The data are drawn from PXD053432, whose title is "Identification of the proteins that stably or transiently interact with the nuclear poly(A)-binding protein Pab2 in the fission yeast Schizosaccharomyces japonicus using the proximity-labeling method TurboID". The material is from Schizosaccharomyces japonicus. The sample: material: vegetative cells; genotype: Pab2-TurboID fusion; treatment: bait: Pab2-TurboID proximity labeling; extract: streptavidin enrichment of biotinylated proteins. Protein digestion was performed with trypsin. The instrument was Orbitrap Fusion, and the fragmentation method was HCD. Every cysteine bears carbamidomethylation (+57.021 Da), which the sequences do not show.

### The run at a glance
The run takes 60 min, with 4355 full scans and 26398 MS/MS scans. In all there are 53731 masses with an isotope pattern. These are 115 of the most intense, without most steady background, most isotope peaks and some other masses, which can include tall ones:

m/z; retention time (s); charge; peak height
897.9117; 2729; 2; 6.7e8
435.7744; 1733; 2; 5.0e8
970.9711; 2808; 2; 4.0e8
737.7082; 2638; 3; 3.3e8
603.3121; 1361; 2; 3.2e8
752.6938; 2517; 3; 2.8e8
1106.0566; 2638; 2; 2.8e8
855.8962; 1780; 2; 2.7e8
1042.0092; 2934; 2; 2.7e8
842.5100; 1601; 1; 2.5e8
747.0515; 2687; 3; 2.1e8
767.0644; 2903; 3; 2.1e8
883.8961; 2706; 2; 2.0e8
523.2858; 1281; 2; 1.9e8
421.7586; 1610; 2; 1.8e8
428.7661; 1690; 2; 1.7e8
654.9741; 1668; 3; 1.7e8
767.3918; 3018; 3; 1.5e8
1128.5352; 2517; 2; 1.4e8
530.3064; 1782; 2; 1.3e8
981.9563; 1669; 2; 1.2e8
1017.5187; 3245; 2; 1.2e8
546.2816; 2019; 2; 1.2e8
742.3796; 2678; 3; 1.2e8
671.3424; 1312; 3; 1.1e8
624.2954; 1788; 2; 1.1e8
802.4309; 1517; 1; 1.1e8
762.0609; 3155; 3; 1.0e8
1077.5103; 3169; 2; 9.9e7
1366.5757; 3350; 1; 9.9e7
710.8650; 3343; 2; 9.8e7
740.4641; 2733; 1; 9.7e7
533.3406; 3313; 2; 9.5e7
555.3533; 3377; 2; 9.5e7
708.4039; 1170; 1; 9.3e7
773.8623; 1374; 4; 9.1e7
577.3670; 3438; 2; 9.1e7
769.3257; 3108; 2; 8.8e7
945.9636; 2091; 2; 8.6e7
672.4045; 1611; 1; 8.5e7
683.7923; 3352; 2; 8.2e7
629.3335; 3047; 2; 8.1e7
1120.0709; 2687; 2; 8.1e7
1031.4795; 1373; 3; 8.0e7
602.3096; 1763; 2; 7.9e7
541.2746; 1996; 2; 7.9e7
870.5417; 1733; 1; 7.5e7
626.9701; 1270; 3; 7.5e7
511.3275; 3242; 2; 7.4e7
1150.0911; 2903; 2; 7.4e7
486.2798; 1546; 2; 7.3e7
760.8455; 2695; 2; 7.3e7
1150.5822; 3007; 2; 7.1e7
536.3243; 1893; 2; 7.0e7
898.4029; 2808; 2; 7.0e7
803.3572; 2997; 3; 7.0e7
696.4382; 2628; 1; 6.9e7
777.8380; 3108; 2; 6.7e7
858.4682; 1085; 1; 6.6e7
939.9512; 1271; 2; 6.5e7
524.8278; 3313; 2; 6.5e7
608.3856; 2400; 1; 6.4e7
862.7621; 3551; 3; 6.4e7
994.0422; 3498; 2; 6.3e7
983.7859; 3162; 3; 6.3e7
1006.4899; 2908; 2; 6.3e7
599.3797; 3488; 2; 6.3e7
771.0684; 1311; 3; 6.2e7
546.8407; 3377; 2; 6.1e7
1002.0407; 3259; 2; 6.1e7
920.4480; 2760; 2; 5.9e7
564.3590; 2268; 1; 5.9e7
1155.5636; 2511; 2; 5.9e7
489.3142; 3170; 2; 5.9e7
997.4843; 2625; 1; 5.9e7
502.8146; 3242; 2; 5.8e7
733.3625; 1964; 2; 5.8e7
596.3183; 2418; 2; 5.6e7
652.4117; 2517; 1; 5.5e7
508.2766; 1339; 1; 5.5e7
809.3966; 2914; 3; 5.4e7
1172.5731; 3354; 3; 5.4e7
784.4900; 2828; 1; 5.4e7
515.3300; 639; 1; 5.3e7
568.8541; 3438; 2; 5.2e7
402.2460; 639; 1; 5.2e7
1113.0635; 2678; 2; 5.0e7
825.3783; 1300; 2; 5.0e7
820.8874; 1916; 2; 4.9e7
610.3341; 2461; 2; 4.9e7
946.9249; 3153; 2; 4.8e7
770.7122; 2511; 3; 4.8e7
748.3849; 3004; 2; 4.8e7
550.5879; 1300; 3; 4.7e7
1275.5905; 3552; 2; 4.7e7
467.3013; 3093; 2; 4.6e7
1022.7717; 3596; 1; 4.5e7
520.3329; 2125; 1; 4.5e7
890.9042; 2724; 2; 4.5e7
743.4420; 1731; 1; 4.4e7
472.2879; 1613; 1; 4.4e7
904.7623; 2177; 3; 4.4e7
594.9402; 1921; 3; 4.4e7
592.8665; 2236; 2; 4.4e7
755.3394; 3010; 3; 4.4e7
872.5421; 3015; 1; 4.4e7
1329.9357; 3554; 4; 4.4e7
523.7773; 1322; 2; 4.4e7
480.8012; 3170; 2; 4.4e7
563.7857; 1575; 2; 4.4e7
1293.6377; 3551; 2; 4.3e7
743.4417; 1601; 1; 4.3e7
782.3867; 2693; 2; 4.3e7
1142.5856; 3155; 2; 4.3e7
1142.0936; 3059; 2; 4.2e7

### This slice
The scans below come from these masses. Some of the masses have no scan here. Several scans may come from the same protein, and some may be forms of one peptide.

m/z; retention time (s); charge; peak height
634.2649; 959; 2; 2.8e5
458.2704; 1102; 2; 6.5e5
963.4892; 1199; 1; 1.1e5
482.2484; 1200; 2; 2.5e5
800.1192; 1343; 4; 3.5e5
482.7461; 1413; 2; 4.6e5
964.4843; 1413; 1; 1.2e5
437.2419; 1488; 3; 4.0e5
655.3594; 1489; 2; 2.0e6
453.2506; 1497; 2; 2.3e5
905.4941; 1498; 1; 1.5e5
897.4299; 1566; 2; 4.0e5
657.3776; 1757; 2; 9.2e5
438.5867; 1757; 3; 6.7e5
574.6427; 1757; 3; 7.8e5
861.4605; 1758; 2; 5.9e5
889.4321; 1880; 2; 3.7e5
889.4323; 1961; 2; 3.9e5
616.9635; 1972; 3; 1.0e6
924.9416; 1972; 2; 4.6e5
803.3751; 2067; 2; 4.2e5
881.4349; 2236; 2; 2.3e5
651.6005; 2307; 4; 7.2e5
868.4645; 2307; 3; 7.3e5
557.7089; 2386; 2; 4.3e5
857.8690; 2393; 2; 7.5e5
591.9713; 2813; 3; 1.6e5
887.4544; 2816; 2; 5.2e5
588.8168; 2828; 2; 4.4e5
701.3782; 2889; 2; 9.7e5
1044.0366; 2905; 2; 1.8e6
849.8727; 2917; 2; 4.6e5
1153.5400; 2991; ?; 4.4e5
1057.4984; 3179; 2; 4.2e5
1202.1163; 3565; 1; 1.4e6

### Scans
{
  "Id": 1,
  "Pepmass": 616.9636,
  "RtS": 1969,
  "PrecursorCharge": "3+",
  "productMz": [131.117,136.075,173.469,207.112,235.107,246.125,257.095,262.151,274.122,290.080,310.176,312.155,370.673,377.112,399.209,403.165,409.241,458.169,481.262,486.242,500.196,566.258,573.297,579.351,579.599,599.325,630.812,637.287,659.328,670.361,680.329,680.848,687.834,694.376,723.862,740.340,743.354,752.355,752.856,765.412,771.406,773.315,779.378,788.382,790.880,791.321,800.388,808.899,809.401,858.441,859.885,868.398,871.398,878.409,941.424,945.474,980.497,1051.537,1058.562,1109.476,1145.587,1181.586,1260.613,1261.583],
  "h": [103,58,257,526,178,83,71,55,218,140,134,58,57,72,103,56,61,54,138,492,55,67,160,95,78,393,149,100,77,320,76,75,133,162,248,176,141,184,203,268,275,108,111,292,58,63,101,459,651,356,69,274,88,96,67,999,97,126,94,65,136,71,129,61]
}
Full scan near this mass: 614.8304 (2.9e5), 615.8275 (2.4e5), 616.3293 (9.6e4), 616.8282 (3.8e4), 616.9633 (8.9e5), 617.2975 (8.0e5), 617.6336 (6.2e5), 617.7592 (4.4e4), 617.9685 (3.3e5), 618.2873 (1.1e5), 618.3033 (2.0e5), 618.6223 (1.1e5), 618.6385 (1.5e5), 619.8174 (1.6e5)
Putative peptide: ICESVDSISSTAISHSR 0.99
Source protein: ATP-dependent 6-phosphofructokinase (pfk1, B6JW37)
Fragment ions: 246.125 a2+, 262.151 y2+, 274.122 b2+, 290.080 CE internal, 377.112 CES internal, 399.209 y3+, 403.165 b3+, 486.242 y4+, 573.297 y11++, 599.325 y5+, 630.812 y12++, 670.361 y6+, 723.862 y14++, 771.406 y7+, 773.315 b7-H2O+, 779.378 y15-H2O++, 788.382 y15++, 791.321 b7+, 858.441 y8+, 859.885 y16-NH3++, 868.398 y16++, 945.474 y9+, 1058.562 y10+, 1145.587 y11+, 1260.613 y12+

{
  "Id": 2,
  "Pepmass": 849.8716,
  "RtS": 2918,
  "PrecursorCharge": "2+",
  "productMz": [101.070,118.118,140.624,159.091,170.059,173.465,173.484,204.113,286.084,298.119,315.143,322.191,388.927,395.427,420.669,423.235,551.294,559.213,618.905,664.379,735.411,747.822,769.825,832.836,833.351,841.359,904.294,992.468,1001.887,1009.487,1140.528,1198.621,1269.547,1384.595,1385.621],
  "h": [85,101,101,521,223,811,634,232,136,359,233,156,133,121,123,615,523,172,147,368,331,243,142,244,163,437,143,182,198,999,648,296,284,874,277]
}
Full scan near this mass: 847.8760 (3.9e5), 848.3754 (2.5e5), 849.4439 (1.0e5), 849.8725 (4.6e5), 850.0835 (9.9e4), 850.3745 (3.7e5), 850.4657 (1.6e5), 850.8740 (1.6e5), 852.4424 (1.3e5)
Putative peptide: WQDEMCNALQTFR 0.99
Source protein: ATP-dependent 6-phosphofructokinase (pfk1, B6JW37)
Fragment ions: 101.070 imm. Q, 159.091 imm. W, 298.119 b2-NH3+, 315.143 b2+, 322.191 y2+, 423.235 y3+, 551.294 y4+, 559.213 b4+, 664.379 y5+, 735.411 y6+, 747.822 y12-H2O++, 841.359 parent-NH3++, 992.468 y8-NH3+, 1009.487 y8+, 1140.528 y9+, 1384.595 y11+

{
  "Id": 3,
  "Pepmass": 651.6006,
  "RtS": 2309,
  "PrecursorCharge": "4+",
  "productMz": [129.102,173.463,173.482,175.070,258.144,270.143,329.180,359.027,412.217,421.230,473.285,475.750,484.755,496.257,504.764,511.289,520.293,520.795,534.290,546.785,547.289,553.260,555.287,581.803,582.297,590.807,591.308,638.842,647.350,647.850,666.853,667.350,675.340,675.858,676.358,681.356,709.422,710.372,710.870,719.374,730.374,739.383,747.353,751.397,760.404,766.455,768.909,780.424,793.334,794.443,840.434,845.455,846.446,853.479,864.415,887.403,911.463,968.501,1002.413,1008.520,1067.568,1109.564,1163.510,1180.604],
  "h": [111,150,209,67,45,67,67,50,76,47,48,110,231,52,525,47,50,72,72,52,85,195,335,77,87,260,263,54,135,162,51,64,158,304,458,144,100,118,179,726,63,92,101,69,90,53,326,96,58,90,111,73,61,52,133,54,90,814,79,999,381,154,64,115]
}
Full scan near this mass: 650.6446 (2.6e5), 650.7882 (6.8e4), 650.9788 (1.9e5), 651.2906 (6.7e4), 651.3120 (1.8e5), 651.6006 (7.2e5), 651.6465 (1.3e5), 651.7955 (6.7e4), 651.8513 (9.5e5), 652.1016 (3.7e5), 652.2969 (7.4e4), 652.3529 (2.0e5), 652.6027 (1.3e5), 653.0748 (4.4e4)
Putative peptide: SSIKPPVGSDVVSGIATPATHEAINR 0.99
Source protein: ATP-dependent 6-phosphofructokinase (pfk1, B6JW37)
Fragment ions: 175.070 b2+, 258.144 SGI internal, 270.143 b3-H2O+, 329.180 SGIA internal, 473.285 y4+, 475.750 b10-H2O++, 484.755 b10++, 504.764 y9++, 534.290 b11++, 553.260 PPVGSD internal, 555.287 y10++, 581.803 y11-H2O++, 582.297 y11-NH3++, 590.807 y11++, 591.308 y11++ isotope, 647.350 y12++, 647.850 y12++ isotope, 666.853 y13-H2O++, 667.350 y13-NH3++, 675.858 y13++, 676.358 y13++ isotope, 709.422 b7+, 710.372 y14-H2O++, 710.870 y14-H2O++ isotope, 719.374 y14++, 739.383 y6+, 768.909 y15++, 840.434 y7+, 853.479 b9+, 911.463 y8+, 968.501 b10+, 1008.520 y9+, 1067.568 b11+, 1109.564 y10+, 1180.604 y11+

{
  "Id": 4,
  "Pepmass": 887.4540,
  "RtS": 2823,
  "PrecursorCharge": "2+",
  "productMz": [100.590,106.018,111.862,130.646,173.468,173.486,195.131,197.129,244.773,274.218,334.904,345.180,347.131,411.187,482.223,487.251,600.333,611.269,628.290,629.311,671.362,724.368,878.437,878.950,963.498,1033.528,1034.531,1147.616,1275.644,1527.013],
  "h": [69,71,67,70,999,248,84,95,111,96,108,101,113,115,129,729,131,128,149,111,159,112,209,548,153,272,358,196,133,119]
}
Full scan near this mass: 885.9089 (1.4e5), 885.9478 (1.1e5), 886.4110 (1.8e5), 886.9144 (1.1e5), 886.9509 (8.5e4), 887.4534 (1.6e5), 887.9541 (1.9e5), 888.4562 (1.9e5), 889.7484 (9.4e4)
Putative peptide: QLDAAEIAYQALPNEK 0.90
Source protein: ATP-dependent 6-phosphofructokinase (pfk1, B6JW37)
Fragment ions: 411.187 b4-NH3+, 482.223 b5-NH3+, 487.251 y4+, 600.333 y5+, 611.269 b6-NH3+, 628.290 b6+, 671.362 y6+, 878.437 parent-H2O++, 878.950 parent-NH3++, 1033.528 y9+, 1275.644 y11+

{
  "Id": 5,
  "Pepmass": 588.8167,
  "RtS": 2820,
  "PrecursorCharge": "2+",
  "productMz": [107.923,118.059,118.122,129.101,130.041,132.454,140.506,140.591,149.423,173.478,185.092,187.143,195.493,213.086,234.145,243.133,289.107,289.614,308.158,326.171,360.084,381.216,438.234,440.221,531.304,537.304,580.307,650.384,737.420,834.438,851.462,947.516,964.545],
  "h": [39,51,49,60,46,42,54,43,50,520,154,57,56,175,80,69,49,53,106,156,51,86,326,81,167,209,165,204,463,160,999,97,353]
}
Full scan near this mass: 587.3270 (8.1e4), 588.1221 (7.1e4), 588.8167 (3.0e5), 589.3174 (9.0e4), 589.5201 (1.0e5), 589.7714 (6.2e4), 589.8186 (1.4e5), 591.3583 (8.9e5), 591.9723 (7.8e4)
Putative peptide: DPLNSLVGFSK 0.99
Source protein: ATP-dependent 6-phosphofructokinase (pfk1, B6JW37)
Fragment ions: 129.101 y1-H2O+, 185.092 a2+, 213.086 b2+, 234.145 y2+, 308.158 b3-H2O+, 326.171 b3+, 381.216 y3+, 438.234 y4+, 531.304 y10++, 537.304 y5+, 580.307 parent-NH3++, 650.384 y6+, 737.420 y7+, 834.438 y8-NH3+, 851.462 y8+, 947.516 y9-NH3+, 964.545 y9+

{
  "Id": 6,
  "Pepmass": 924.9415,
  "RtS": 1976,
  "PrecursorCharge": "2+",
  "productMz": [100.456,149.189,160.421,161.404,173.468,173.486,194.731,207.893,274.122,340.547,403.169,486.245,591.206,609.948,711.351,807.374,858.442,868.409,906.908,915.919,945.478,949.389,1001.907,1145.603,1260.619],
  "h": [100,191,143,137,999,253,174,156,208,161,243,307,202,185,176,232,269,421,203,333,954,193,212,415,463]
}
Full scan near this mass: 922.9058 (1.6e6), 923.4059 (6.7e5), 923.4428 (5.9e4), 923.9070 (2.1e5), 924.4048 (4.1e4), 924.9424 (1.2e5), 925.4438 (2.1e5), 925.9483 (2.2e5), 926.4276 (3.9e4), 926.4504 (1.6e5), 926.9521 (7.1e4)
The same neutral mass as scan 1, in a different charge state and at about the same time. Recurring here: scan 1's b2+, b3+, y4+, y8+, y9+, y11+, y12+ and y16++.
Putative peptide: ICESVDSISSTAISHSR 0.99
Source protein: ATP-dependent 6-phosphofructokinase (pfk1, B6JW37)
Fragment ions: 274.122 b2+, 403.169 b3+, 486.245 y4+, 858.442 y8+, 868.409 y16++, 915.919 parent-H2O++, 945.478 y9+, 1145.603 y11+, 1260.619 y12+

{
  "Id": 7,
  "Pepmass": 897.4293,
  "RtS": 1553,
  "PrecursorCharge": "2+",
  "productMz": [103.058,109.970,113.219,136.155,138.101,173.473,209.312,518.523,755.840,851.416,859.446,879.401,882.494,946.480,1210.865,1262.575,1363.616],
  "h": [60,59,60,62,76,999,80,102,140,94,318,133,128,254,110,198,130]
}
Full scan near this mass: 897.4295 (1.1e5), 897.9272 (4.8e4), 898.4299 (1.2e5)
Putative peptide: IAVM[+15.9949]TSGGDSPGM[+15.9949]NAVVR 0.90
Source protein: ATP-dependent 6-phosphofructokinase (pfk1, B6JW37)
Fragment ions: 755.840 y15++, 859.446 y8+, 946.480 y9+, 1262.575 y13+, 1363.616 y14+

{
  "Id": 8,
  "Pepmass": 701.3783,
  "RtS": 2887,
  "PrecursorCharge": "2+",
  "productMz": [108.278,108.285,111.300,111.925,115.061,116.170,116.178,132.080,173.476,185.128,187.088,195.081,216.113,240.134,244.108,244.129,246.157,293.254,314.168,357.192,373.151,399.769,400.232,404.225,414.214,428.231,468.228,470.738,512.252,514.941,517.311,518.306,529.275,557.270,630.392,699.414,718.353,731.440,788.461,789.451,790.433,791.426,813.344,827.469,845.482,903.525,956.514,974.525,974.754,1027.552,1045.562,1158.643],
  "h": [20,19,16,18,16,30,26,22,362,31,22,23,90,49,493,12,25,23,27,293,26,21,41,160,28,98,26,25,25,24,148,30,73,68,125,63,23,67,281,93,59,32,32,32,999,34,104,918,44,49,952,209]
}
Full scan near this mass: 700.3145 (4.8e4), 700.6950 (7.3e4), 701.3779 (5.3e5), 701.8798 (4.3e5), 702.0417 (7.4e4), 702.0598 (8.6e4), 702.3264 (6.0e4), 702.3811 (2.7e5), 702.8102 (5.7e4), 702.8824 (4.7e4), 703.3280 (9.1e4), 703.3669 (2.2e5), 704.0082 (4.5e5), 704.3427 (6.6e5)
Putative peptide: GWLAEGGTLIGTAR 0.99
Source protein: ATP-dependent 6-phosphofructokinase (pfk1, B6JW37)
Fragment ions: 185.128 LA internal, 216.113 a2+, 244.108 b2+, 246.157 y2+, 314.168 LAE internal, 357.192 b3+, 400.232 a4+, 404.225 y4+, 428.231 b4+, 517.311 y5+, 529.275 a5+, 557.270 b5+, 630.392 y6+, 731.440 y7+, 788.461 y8+, 827.469 y9-H2O+, 845.482 y9+, 956.514 y10-H2O+, 974.525 y10+, 1027.552 y11-H2O+, 1045.562 y11+, 1158.643 y12+

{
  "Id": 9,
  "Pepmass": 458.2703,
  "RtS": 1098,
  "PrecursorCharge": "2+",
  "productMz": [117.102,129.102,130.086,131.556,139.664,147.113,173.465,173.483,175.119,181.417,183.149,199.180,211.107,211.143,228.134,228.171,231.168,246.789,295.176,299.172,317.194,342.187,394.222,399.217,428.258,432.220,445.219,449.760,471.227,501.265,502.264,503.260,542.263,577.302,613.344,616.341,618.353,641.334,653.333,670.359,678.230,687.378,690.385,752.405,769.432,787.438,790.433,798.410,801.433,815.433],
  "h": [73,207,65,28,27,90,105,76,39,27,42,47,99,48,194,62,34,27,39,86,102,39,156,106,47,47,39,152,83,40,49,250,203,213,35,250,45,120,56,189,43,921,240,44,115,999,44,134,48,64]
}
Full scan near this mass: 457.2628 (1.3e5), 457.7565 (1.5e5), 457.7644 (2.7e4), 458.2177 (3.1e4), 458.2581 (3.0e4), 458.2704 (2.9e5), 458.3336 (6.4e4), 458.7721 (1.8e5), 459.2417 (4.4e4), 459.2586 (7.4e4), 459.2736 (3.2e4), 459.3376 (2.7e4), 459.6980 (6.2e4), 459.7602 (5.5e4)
Putative peptide: KPLMEAVK 0.90
Source protein: ATP-dependent 6-phosphofructokinase (pfk1, B6JW37)
Fragment ions: 129.102 y1-H2O+, 130.086 y1-NH3+, 147.113 y1+, 228.171 y2-H2O+, 342.187 PLM internal, 394.222 y7++, 449.760 parent-NH3++, 471.227 PLME internal, 542.263 PLMEA internal, 577.302 y5+, 641.334 PLMEAV internal, 653.333 b6-NH3+, 670.359 b6+, 690.385 y6+, 752.405 b7-NH3+, 769.432 b7+, 787.438 y7+

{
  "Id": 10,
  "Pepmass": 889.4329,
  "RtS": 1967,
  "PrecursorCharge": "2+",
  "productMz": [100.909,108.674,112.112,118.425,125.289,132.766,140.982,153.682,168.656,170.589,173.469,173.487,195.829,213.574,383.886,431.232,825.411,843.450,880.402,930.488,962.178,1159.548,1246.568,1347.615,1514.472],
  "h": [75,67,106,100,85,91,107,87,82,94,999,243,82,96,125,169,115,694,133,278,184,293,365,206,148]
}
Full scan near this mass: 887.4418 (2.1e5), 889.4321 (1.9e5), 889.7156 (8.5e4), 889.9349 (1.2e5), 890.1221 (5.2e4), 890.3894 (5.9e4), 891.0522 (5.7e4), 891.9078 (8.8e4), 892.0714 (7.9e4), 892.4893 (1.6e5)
Compared with scan 7, the neutral mass is about 15.99 Da lighter. Shifted by that mass: that scan's y8+ to 843.450, y9+ to 930.488, y13+ to 1246.568, y14+ to 1347.615.
Putative peptide: IAVM[+15.9949]TSGGDSPGMNAVVR 0.90
Source protein: ATP-dependent 6-phosphofructokinase (pfk1, B6JW37)
Fragment ions: 431.232 b4+, 843.450 y8+, 930.488 y9+, 1159.548 y12+, 1246.568 y13+, 1347.615 y14+

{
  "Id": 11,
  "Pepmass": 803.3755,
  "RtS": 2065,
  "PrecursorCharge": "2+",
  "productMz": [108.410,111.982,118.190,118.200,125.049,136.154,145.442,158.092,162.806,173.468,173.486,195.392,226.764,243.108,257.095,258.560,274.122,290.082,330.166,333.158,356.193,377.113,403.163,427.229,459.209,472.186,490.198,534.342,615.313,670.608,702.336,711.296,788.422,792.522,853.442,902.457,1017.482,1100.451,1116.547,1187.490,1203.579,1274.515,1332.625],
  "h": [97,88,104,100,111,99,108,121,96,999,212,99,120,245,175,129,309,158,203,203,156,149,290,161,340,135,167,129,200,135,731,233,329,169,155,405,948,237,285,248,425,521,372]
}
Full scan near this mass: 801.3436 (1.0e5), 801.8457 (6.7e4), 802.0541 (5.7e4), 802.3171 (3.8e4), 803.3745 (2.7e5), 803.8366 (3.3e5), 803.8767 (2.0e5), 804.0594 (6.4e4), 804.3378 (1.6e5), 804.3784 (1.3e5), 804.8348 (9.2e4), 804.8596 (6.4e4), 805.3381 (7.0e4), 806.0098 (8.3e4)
Relative to scan 6, the neutral mass is about 243.13 Da lighter. The peaks in common include that scan's b2+ and b3+. Moved by the same mass: scan 6's y4+ to 243.108 (y2+ here), y8+ to 615.313 (y6+ here), y9+ to 702.336 (y7+ here), y11+ to 902.457 (y9+ here), y12+ to 1017.482 (y10+ here).
Putative peptide: ICESVDSISSTAISH 0.99
Source protein: ATP-dependent 6-phosphofructokinase (pfk1, B6JW37)
Fragment ions: 243.108 y2+, 274.122 b2+, 290.082 CE internal, 356.193 y3+, 377.113 CES internal, 403.163 b3+, 427.229 y4+, 472.186 b4-H2O+, 490.198 b4+, 615.313 y6+, 702.336 y7+, 902.457 y9+, 1017.482 y10+, 1116.547 y11+, 1203.579 y12+, 1332.625 y13+

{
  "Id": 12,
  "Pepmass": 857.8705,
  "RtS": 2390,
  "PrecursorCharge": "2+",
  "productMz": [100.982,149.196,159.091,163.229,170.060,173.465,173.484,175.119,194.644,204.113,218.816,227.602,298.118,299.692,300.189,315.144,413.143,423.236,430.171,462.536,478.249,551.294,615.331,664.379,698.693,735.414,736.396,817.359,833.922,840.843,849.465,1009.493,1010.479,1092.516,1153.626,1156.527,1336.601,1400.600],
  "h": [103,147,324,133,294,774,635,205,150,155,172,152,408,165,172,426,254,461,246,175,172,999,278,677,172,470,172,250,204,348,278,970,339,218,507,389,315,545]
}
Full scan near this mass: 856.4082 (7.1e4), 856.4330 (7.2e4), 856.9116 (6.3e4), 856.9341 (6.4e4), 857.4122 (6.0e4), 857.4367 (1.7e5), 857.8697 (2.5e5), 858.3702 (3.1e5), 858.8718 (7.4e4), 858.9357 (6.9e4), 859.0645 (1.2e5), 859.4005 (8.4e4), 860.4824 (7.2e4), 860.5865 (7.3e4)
Relative to scan 2, the neutral mass is about 16.00 Da heavier. Recurring here: that scan's b2+, y3+, y4+, y5+, y6+ and y8+. Moved by the same mass: that scan's y9+ to 1156.527, y11+ to 1400.600.
Putative peptide: WQDEM[+15.9949]CNALQTFR 0.99
Source protein: ATP-dependent 6-phosphofructokinase (pfk1, B6JW37)
Fragment ions: 159.091 imm. W, 175.119 y1+, 298.118 b2-NH3+, 315.144 b2+, 413.143 b3-NH3+, 423.236 y3+, 430.171 b3+, 551.294 y4+, 664.379 y5+, 735.414 y6+, 849.465 y7+, 1009.493 y8+, 1156.527 y9+, 1336.601 y11-CH4SO+, 1400.600 y11+

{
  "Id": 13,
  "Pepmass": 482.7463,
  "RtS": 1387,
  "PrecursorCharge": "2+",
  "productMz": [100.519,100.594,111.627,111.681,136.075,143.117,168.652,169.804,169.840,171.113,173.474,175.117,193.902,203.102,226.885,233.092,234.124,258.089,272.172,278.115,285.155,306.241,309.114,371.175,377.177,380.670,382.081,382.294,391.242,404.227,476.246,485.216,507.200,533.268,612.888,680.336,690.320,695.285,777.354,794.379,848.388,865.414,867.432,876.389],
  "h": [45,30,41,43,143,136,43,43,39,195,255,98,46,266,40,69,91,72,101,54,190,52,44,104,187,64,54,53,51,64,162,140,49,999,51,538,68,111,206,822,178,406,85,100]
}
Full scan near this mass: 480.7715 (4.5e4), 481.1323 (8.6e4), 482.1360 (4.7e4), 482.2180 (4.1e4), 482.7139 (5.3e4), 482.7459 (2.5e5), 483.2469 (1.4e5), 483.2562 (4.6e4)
Putative peptide: VANFGVSDR 0.99
Source protein: ATP-dependent 6-phosphofructokinase (pfk1, B6JW37)
Fragment ions: 143.117 a2+, 171.113 b2+, 175.117 y1+, 285.155 b3+, 377.177 y3+, 476.246 y4+, 533.268 y5+, 680.336 y6+, 777.354 y7-NH3+, 794.379 y7+, 848.388 y8-NH3+, 865.414 y8+

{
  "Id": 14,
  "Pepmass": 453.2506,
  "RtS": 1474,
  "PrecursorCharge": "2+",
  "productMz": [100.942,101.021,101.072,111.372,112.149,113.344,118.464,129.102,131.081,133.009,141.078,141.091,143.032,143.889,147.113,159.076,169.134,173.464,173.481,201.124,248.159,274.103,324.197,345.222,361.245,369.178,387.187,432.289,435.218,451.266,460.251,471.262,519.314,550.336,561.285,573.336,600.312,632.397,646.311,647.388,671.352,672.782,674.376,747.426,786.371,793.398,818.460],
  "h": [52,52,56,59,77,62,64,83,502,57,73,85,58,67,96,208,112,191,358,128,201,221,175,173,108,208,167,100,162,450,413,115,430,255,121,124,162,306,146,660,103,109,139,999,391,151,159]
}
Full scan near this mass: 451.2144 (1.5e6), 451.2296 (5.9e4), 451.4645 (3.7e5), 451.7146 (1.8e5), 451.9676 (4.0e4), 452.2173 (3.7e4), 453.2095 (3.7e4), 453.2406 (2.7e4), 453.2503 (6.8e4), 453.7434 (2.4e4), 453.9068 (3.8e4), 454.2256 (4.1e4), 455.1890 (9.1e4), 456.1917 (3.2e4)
Putative peptide: SADLSAITK 0.99
Source protein: ATP-dependent 6-phosphofructokinase (pfk1, B6JW37)
Fragment ions: 129.102 y1-H2O+, 131.081 a2+, 147.113 y1+, 159.076 b2+, 201.124 LS internal, 248.159 y2+, 274.103 b3+, 361.245 y3+, 369.178 b4-H2O+, 387.187 b4+, 519.314 y5+, 632.397 y6+, 747.426 y7+, 818.460 y8+

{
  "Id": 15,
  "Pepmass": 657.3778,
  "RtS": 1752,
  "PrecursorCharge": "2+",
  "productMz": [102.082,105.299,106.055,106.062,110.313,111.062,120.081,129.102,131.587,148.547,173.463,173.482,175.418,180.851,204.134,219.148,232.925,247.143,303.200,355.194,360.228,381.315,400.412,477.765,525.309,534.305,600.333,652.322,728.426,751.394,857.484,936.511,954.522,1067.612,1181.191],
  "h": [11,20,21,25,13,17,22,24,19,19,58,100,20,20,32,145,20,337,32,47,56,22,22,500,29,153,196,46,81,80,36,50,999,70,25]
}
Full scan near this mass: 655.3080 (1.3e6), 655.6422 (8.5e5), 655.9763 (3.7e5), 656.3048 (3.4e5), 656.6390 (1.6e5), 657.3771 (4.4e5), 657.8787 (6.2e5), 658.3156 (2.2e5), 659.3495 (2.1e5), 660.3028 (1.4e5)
Putative peptide: VFIPEKPAEVGK 0.99
Source protein: ATP-dependent 6-phosphofructokinase (pfk1, B6JW37)
Fragment ions: 120.081 imm. F, 129.102 y1-H2O+, 204.134 y2+, 219.148 a2+, 247.143 b2+, 303.200 y3+, 355.194 PEK internal, 360.228 b3+, 477.765 y9++, 534.305 y10++, 600.333 y6+, 728.426 y7+, 936.511 y9-H2O+, 954.522 y9+, 1067.612 y10+

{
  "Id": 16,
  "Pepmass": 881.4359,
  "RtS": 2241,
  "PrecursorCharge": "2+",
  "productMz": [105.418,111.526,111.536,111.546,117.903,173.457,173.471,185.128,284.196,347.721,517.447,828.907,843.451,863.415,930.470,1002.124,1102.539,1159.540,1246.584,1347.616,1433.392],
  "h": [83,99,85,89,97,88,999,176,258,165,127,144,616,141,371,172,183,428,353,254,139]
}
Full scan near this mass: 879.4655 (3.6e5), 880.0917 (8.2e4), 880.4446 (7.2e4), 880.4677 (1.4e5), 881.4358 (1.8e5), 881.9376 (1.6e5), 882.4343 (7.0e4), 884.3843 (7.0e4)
Compared with scan 10, the neutral mass is about 15.99 Da lighter. Recurring here: scan 10's y8+, y9+, y12+, y13+ and y14+.
Putative peptide: IAVMTSGGDSPGMNAVVR 0.90
Source protein: ATP-dependent 6-phosphofructokinase (pfk1, B6JW37)
Fragment ions: 185.128 b2+, 284.196 b3+, 843.451 y8+, 930.470 y9+, 1102.539 y11+, 1159.540 y12+, 1246.584 y13+, 1347.616 y14+

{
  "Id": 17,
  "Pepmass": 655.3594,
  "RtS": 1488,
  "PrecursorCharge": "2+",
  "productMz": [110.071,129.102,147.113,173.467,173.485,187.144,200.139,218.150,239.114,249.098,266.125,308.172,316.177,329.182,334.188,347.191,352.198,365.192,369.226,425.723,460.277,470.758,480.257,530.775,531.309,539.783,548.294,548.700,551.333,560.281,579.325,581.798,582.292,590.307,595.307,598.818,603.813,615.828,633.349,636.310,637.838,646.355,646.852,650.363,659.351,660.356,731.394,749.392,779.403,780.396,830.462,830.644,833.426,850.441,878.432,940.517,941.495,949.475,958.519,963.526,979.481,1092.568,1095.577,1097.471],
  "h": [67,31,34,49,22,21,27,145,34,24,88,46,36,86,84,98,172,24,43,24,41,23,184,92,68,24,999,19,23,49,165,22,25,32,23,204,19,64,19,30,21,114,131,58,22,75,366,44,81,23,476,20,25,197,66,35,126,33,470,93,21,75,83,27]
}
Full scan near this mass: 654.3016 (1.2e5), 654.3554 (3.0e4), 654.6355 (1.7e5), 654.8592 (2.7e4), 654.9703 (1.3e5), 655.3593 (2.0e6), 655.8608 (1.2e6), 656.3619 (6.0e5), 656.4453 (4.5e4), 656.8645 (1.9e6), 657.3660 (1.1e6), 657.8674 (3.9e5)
Putative peptide: LTHQVAEAIEAK 0.99
Source protein: ATP-dependent 6-phosphofructokinase (pfk1, B6JW37)
Fragment ions: 110.071 imm. H, 129.102 y1-H2O+, 147.113 y1+, 187.144 a2+, 200.139 y2-H2O+, 218.150 y2+, 239.114 TH internal, 266.125 HQ internal, 329.182 y3-H2O+, 334.188 b3-H2O+, 347.191 y3+, 352.198 b3+, 365.192 HQV internal, 425.723 b8++, 460.277 y4+, 470.758 y9-H2O++, 480.257 b4+, 531.309 y5+, 539.783 y10-NH3++, 548.294 y10++, 551.333 a5+, 579.325 b5+, 590.307 y11-NH3++, 598.818 y11++, 646.355 parent-H2O++, 646.852 parent-NH3++, 650.363 b6+, 660.356 y6+, 731.394 y7+, 779.403 b7+, 830.462 y8+, 850.441 b8+, 940.517 y9-H2O+, 941.495 y9-NH3+, 958.519 y9+, 963.526 b9+, 1092.568 b10+, 1095.577 y10+

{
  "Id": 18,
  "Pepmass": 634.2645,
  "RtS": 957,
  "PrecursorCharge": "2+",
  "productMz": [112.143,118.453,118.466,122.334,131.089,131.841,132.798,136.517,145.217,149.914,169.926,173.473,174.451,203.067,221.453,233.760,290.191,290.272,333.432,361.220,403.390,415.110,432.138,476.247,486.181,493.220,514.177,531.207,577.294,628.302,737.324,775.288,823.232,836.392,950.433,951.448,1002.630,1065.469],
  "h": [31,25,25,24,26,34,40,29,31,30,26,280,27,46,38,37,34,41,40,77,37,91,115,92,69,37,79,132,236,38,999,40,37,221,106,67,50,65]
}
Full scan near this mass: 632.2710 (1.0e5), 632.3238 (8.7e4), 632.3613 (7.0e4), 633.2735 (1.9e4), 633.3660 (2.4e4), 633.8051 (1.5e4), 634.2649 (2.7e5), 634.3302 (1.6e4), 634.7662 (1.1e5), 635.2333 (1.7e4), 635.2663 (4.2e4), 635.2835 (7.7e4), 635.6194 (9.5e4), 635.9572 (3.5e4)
Putative peptide: SDDNVCTDSVR 0.99
Source protein: ATP-dependent 6-phosphofructokinase (pfk1, B6JW37)
Fragment ions: 203.067 b2+, 361.220 y3+, 415.110 b4-NH3+, 432.138 b4+, 476.247 y4+, 514.177 b5-NH3+, 531.207 b5+, 577.294 y5+, 737.324 y6+, 836.392 y7+, 950.433 y8+, 1065.469 y9+

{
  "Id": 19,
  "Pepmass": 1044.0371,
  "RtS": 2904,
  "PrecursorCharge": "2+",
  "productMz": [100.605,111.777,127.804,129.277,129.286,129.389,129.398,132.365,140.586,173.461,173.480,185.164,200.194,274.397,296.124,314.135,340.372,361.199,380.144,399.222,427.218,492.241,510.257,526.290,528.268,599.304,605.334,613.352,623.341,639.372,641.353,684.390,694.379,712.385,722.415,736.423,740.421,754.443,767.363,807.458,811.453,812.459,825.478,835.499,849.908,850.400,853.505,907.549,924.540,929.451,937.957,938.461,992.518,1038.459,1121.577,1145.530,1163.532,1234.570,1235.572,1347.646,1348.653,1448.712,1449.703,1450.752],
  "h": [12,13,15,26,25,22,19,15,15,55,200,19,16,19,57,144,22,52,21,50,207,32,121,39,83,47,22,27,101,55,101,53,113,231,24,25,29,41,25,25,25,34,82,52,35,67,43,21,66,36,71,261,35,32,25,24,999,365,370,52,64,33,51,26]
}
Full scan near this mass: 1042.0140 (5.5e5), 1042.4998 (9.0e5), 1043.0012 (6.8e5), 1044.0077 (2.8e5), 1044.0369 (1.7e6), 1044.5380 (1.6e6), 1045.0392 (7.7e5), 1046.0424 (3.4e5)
Putative peptide: LVPSEITLAPSESTATEWR 0.90
Source protein: ATP-dependent 6-phosphofructokinase (pfk1, B6JW37)
Fragment ions: 185.164 a2+, 296.124 PSE-H2O internal, 314.135 PSE internal, 361.199 y2+, 427.218 PSEI internal, 526.290 b5+, 528.268 PSEIT internal, 639.372 b6+, 641.353 PSEITL internal, 722.415 b7-H2O+, 740.421 b7+, 835.499 b8-H2O+, 850.400 y7+, 853.505 b8+, 924.540 b9+, 929.451 y17-NH3++, 937.957 y17++, 1145.530 y10-H2O+, 1163.532 y10+, 1234.570 y11+, 1235.572 y11+ isotope, 1347.646 y12+, 1348.653 y12+ isotope, 1448.712 y13+, 1449.703 y13+ isotope

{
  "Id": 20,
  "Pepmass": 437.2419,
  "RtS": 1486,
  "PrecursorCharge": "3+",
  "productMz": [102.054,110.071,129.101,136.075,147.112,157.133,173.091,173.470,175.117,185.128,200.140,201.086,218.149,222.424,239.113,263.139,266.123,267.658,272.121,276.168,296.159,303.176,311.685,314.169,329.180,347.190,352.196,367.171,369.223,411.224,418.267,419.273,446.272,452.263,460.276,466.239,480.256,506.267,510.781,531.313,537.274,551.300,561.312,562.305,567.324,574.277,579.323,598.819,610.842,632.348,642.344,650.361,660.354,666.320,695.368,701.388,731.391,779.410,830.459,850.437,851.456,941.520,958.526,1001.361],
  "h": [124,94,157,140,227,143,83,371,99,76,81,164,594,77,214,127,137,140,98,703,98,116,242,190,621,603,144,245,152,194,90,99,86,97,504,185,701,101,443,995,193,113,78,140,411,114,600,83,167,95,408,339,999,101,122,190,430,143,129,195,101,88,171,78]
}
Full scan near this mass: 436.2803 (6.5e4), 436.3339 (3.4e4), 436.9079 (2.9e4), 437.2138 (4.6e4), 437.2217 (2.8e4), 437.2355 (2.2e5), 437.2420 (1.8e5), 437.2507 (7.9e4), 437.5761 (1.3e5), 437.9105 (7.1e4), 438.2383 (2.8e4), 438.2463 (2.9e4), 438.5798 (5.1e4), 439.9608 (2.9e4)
The same neutral mass as scan 17, in a different charge state and at about the same time. Shared peaks include scan 17's y3+, y4+, y5+, y6+, y7+, y8+, y9+ and y11++.
Putative peptide: LTHQVAEAIEAK 0.99
Source protein: ATP-dependent 6-phosphofructokinase (pfk1, B6JW37)
Fragment ions: 102.054 imm. E, 110.071 imm. H, 129.101 y1-H2O+, 147.112 y1+, 157.133 AI-CO internal, 173.091 AE-CO internal, 185.128 AI internal, 200.140 y2-H2O+, 201.086 AE internal, 218.149 y2+, 239.113 TH internal, 266.123 HQ internal, 272.121 AEA internal, 296.159 EAI-H2O internal, 314.169 EAI internal, 329.180 y3-H2O+, 347.190 y3+, 352.196 b3+, 367.171 THQ internal, 452.263 a4+, 460.276 y4+, 466.239 THQV internal, 480.256 b4+, 531.313 y5+, 561.312 b5-H2O+, 579.323 b5+, 598.819 y11++, 632.348 b6-H2O+, 642.344 y6-H2O+, 650.361 b6+, 660.354 y6+, 731.391 y7+, 779.410 b7+, 830.459 y8+, 850.437 b8+, 958.526 y9+

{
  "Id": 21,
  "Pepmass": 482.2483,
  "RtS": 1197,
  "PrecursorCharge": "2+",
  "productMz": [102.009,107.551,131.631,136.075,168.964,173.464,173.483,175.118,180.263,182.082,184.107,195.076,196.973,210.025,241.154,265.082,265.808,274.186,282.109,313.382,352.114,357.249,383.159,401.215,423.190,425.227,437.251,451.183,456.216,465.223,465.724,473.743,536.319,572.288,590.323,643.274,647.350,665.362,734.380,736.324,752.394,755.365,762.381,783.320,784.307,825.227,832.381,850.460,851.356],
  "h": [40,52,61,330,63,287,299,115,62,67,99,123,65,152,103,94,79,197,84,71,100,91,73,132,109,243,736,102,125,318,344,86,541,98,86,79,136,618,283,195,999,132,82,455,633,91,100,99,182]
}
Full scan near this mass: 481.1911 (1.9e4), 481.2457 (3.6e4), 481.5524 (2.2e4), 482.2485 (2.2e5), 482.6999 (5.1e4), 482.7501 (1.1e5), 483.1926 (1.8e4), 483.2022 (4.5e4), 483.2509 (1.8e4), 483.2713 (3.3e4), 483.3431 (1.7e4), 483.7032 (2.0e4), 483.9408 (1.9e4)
Putative peptide: NPSEVYVR 0.99
Source protein: ATP-dependent 6-phosphofructokinase (pfk1, B6JW37)
Fragment ions: 136.075 imm. Y, 175.118 y1+, 184.107 a2+, 195.076 b2-NH3+, 274.186 y2+, 282.109 b3-NH3+, 425.227 y7++, 437.251 y3+, 536.319 y4+, 647.350 y5-H2O+, 665.362 y5+, 734.380 y6-H2O+, 752.394 y6+

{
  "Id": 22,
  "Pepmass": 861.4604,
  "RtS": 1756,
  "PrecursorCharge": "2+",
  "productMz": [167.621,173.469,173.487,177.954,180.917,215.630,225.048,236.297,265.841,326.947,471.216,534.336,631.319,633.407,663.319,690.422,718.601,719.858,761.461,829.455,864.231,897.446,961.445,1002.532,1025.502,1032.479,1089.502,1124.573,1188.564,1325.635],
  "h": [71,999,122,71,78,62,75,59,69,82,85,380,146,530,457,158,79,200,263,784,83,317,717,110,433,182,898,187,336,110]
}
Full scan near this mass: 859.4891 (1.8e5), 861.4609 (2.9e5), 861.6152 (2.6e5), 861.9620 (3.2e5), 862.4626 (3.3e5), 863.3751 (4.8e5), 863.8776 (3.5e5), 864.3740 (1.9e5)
Putative peptide: VAIIHVGAPAGGM[+15.9949]NAATR 0.90
Source protein: ATP-dependent 6-phosphofructokinase (pfk1, B6JW37)
Fragment ions: 534.336 b5+, 631.319 y14-CH4SO++, 633.407 b6+, 663.319 y14++, 690.422 b7+, 719.858 y15++, 761.461 b8+, 829.455 parent-CH4SO++, 897.446 y10-CH4SO+, 961.445 y10+, 1025.502 y12-CH4SO+, 1032.479 y11+, 1089.502 y12+, 1124.573 y13-CH4SO+, 1188.564 y13+, 1325.635 y14+

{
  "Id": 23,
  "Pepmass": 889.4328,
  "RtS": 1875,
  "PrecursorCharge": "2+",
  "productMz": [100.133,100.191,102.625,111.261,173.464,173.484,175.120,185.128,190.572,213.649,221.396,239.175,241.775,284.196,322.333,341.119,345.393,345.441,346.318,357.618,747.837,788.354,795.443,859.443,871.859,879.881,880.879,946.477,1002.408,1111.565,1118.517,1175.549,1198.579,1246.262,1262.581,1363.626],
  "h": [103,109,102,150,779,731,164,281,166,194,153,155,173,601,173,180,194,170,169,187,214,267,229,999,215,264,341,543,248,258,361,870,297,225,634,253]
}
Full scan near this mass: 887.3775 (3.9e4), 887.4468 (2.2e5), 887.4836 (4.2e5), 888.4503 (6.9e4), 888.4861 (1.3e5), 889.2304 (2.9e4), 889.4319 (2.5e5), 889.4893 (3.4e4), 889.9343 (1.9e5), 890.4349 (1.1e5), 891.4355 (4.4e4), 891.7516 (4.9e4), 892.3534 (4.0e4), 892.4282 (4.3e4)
Relative to scan 7, the neutral mass is about 15.99 Da lighter. Recurring here: that scan's y8+, y9+, y13+ and y14+. Shifted by that mass, divided by the ion's charge: scan 7's y15++ to 747.837.
Putative peptide: IAVMTSGGDSPGM[+15.9949]NAVVR 0.98
Source protein: ATP-dependent 6-phosphofructokinase (pfk1, B6JW37)
Fragment ions: 175.120 y1+, 185.128 b2+, 284.196 b3+, 747.837 y15++, 795.443 y8-CH4SO+, 859.443 y8+, 946.477 y9+, 1118.517 y11+, 1175.549 y12+, 1198.579 y13-CH4SO+, 1262.581 y13+, 1363.626 y14+

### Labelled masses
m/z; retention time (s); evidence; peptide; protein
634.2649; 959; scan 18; SDDNVCTDSVR; pfk1
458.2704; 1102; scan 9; KPLMEAVK; pfk1
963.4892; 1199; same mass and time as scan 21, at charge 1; NPSEVYVR; pfk1
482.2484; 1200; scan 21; NPSEVYVR; pfk1
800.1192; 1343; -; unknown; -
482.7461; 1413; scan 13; VANFGVSDR; pfk1
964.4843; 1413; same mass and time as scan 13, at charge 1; VANFGVSDR; pfk1
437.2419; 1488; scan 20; LTHQVAEAIEAK; pfk1
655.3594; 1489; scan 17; LTHQVAEAIEAK; pfk1
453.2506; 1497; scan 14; SADLSAITK; pfk1
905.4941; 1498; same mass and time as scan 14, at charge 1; SADLSAITK; pfk1
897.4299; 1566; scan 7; IAVM[+15.9949]TSGGDSPGM[+15.9949]NAVVR; pfk1
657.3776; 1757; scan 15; VFIPEKPAEVGK; pfk1
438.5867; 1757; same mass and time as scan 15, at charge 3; VFIPEKPAEVGK; pfk1
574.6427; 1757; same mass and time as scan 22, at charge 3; VAIIHVGAPAGGM[+15.9949]NAATR; pfk1
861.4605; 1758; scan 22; VAIIHVGAPAGGM[+15.9949]NAATR; pfk1
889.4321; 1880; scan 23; IAVMTSGGDSPGM[+15.9949]NAVVR; pfk1
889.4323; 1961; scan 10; IAVM[+15.9949]TSGGDSPGMNAVVR; pfk1
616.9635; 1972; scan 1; ICESVDSISSTAISHSR; pfk1
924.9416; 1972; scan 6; ICESVDSISSTAISHSR; pfk1
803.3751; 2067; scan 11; ICESVDSISSTAISH; pfk1
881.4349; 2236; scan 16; IAVMTSGGDSPGMNAVVR; pfk1
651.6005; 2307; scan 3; SSIKPPVGSDVVSGIATPATHEAINR; pfk1
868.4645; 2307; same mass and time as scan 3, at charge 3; SSIKPPVGSDVVSGIATPATHEAINR; pfk1
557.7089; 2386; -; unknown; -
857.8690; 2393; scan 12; WQDEM[+15.9949]CNALQTFR; pfk1
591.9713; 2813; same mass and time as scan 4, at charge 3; QLDAAEIAYQALPNEK; pfk1
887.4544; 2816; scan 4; QLDAAEIAYQALPNEK; pfk1
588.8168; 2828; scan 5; DPLNSLVGFSK; pfk1
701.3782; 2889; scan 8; GWLAEGGTLIGTAR; pfk1
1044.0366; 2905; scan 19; LVPSEITLAPSESTATEWR; pfk1
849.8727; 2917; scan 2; WQDEMCNALQTFR; pfk1
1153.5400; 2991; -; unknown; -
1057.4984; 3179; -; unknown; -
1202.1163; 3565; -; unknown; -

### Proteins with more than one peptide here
- Scans 1, 2, 3, 4, 5, 6, 7, 8, 9, 10, 11, 12, 13, 14, 15, 16, 17, 18, 19, 20, 21, 22 and 23: 17 peptides of ATP-dependent 6-phosphofructokinase (pfk1, B6JW37). These scans cover residues 37-56, 77-95, 105-148, 156-181, 197-214, 254-267, 364-380, 407-431, 526-545 and 586-603 of its 942 residues.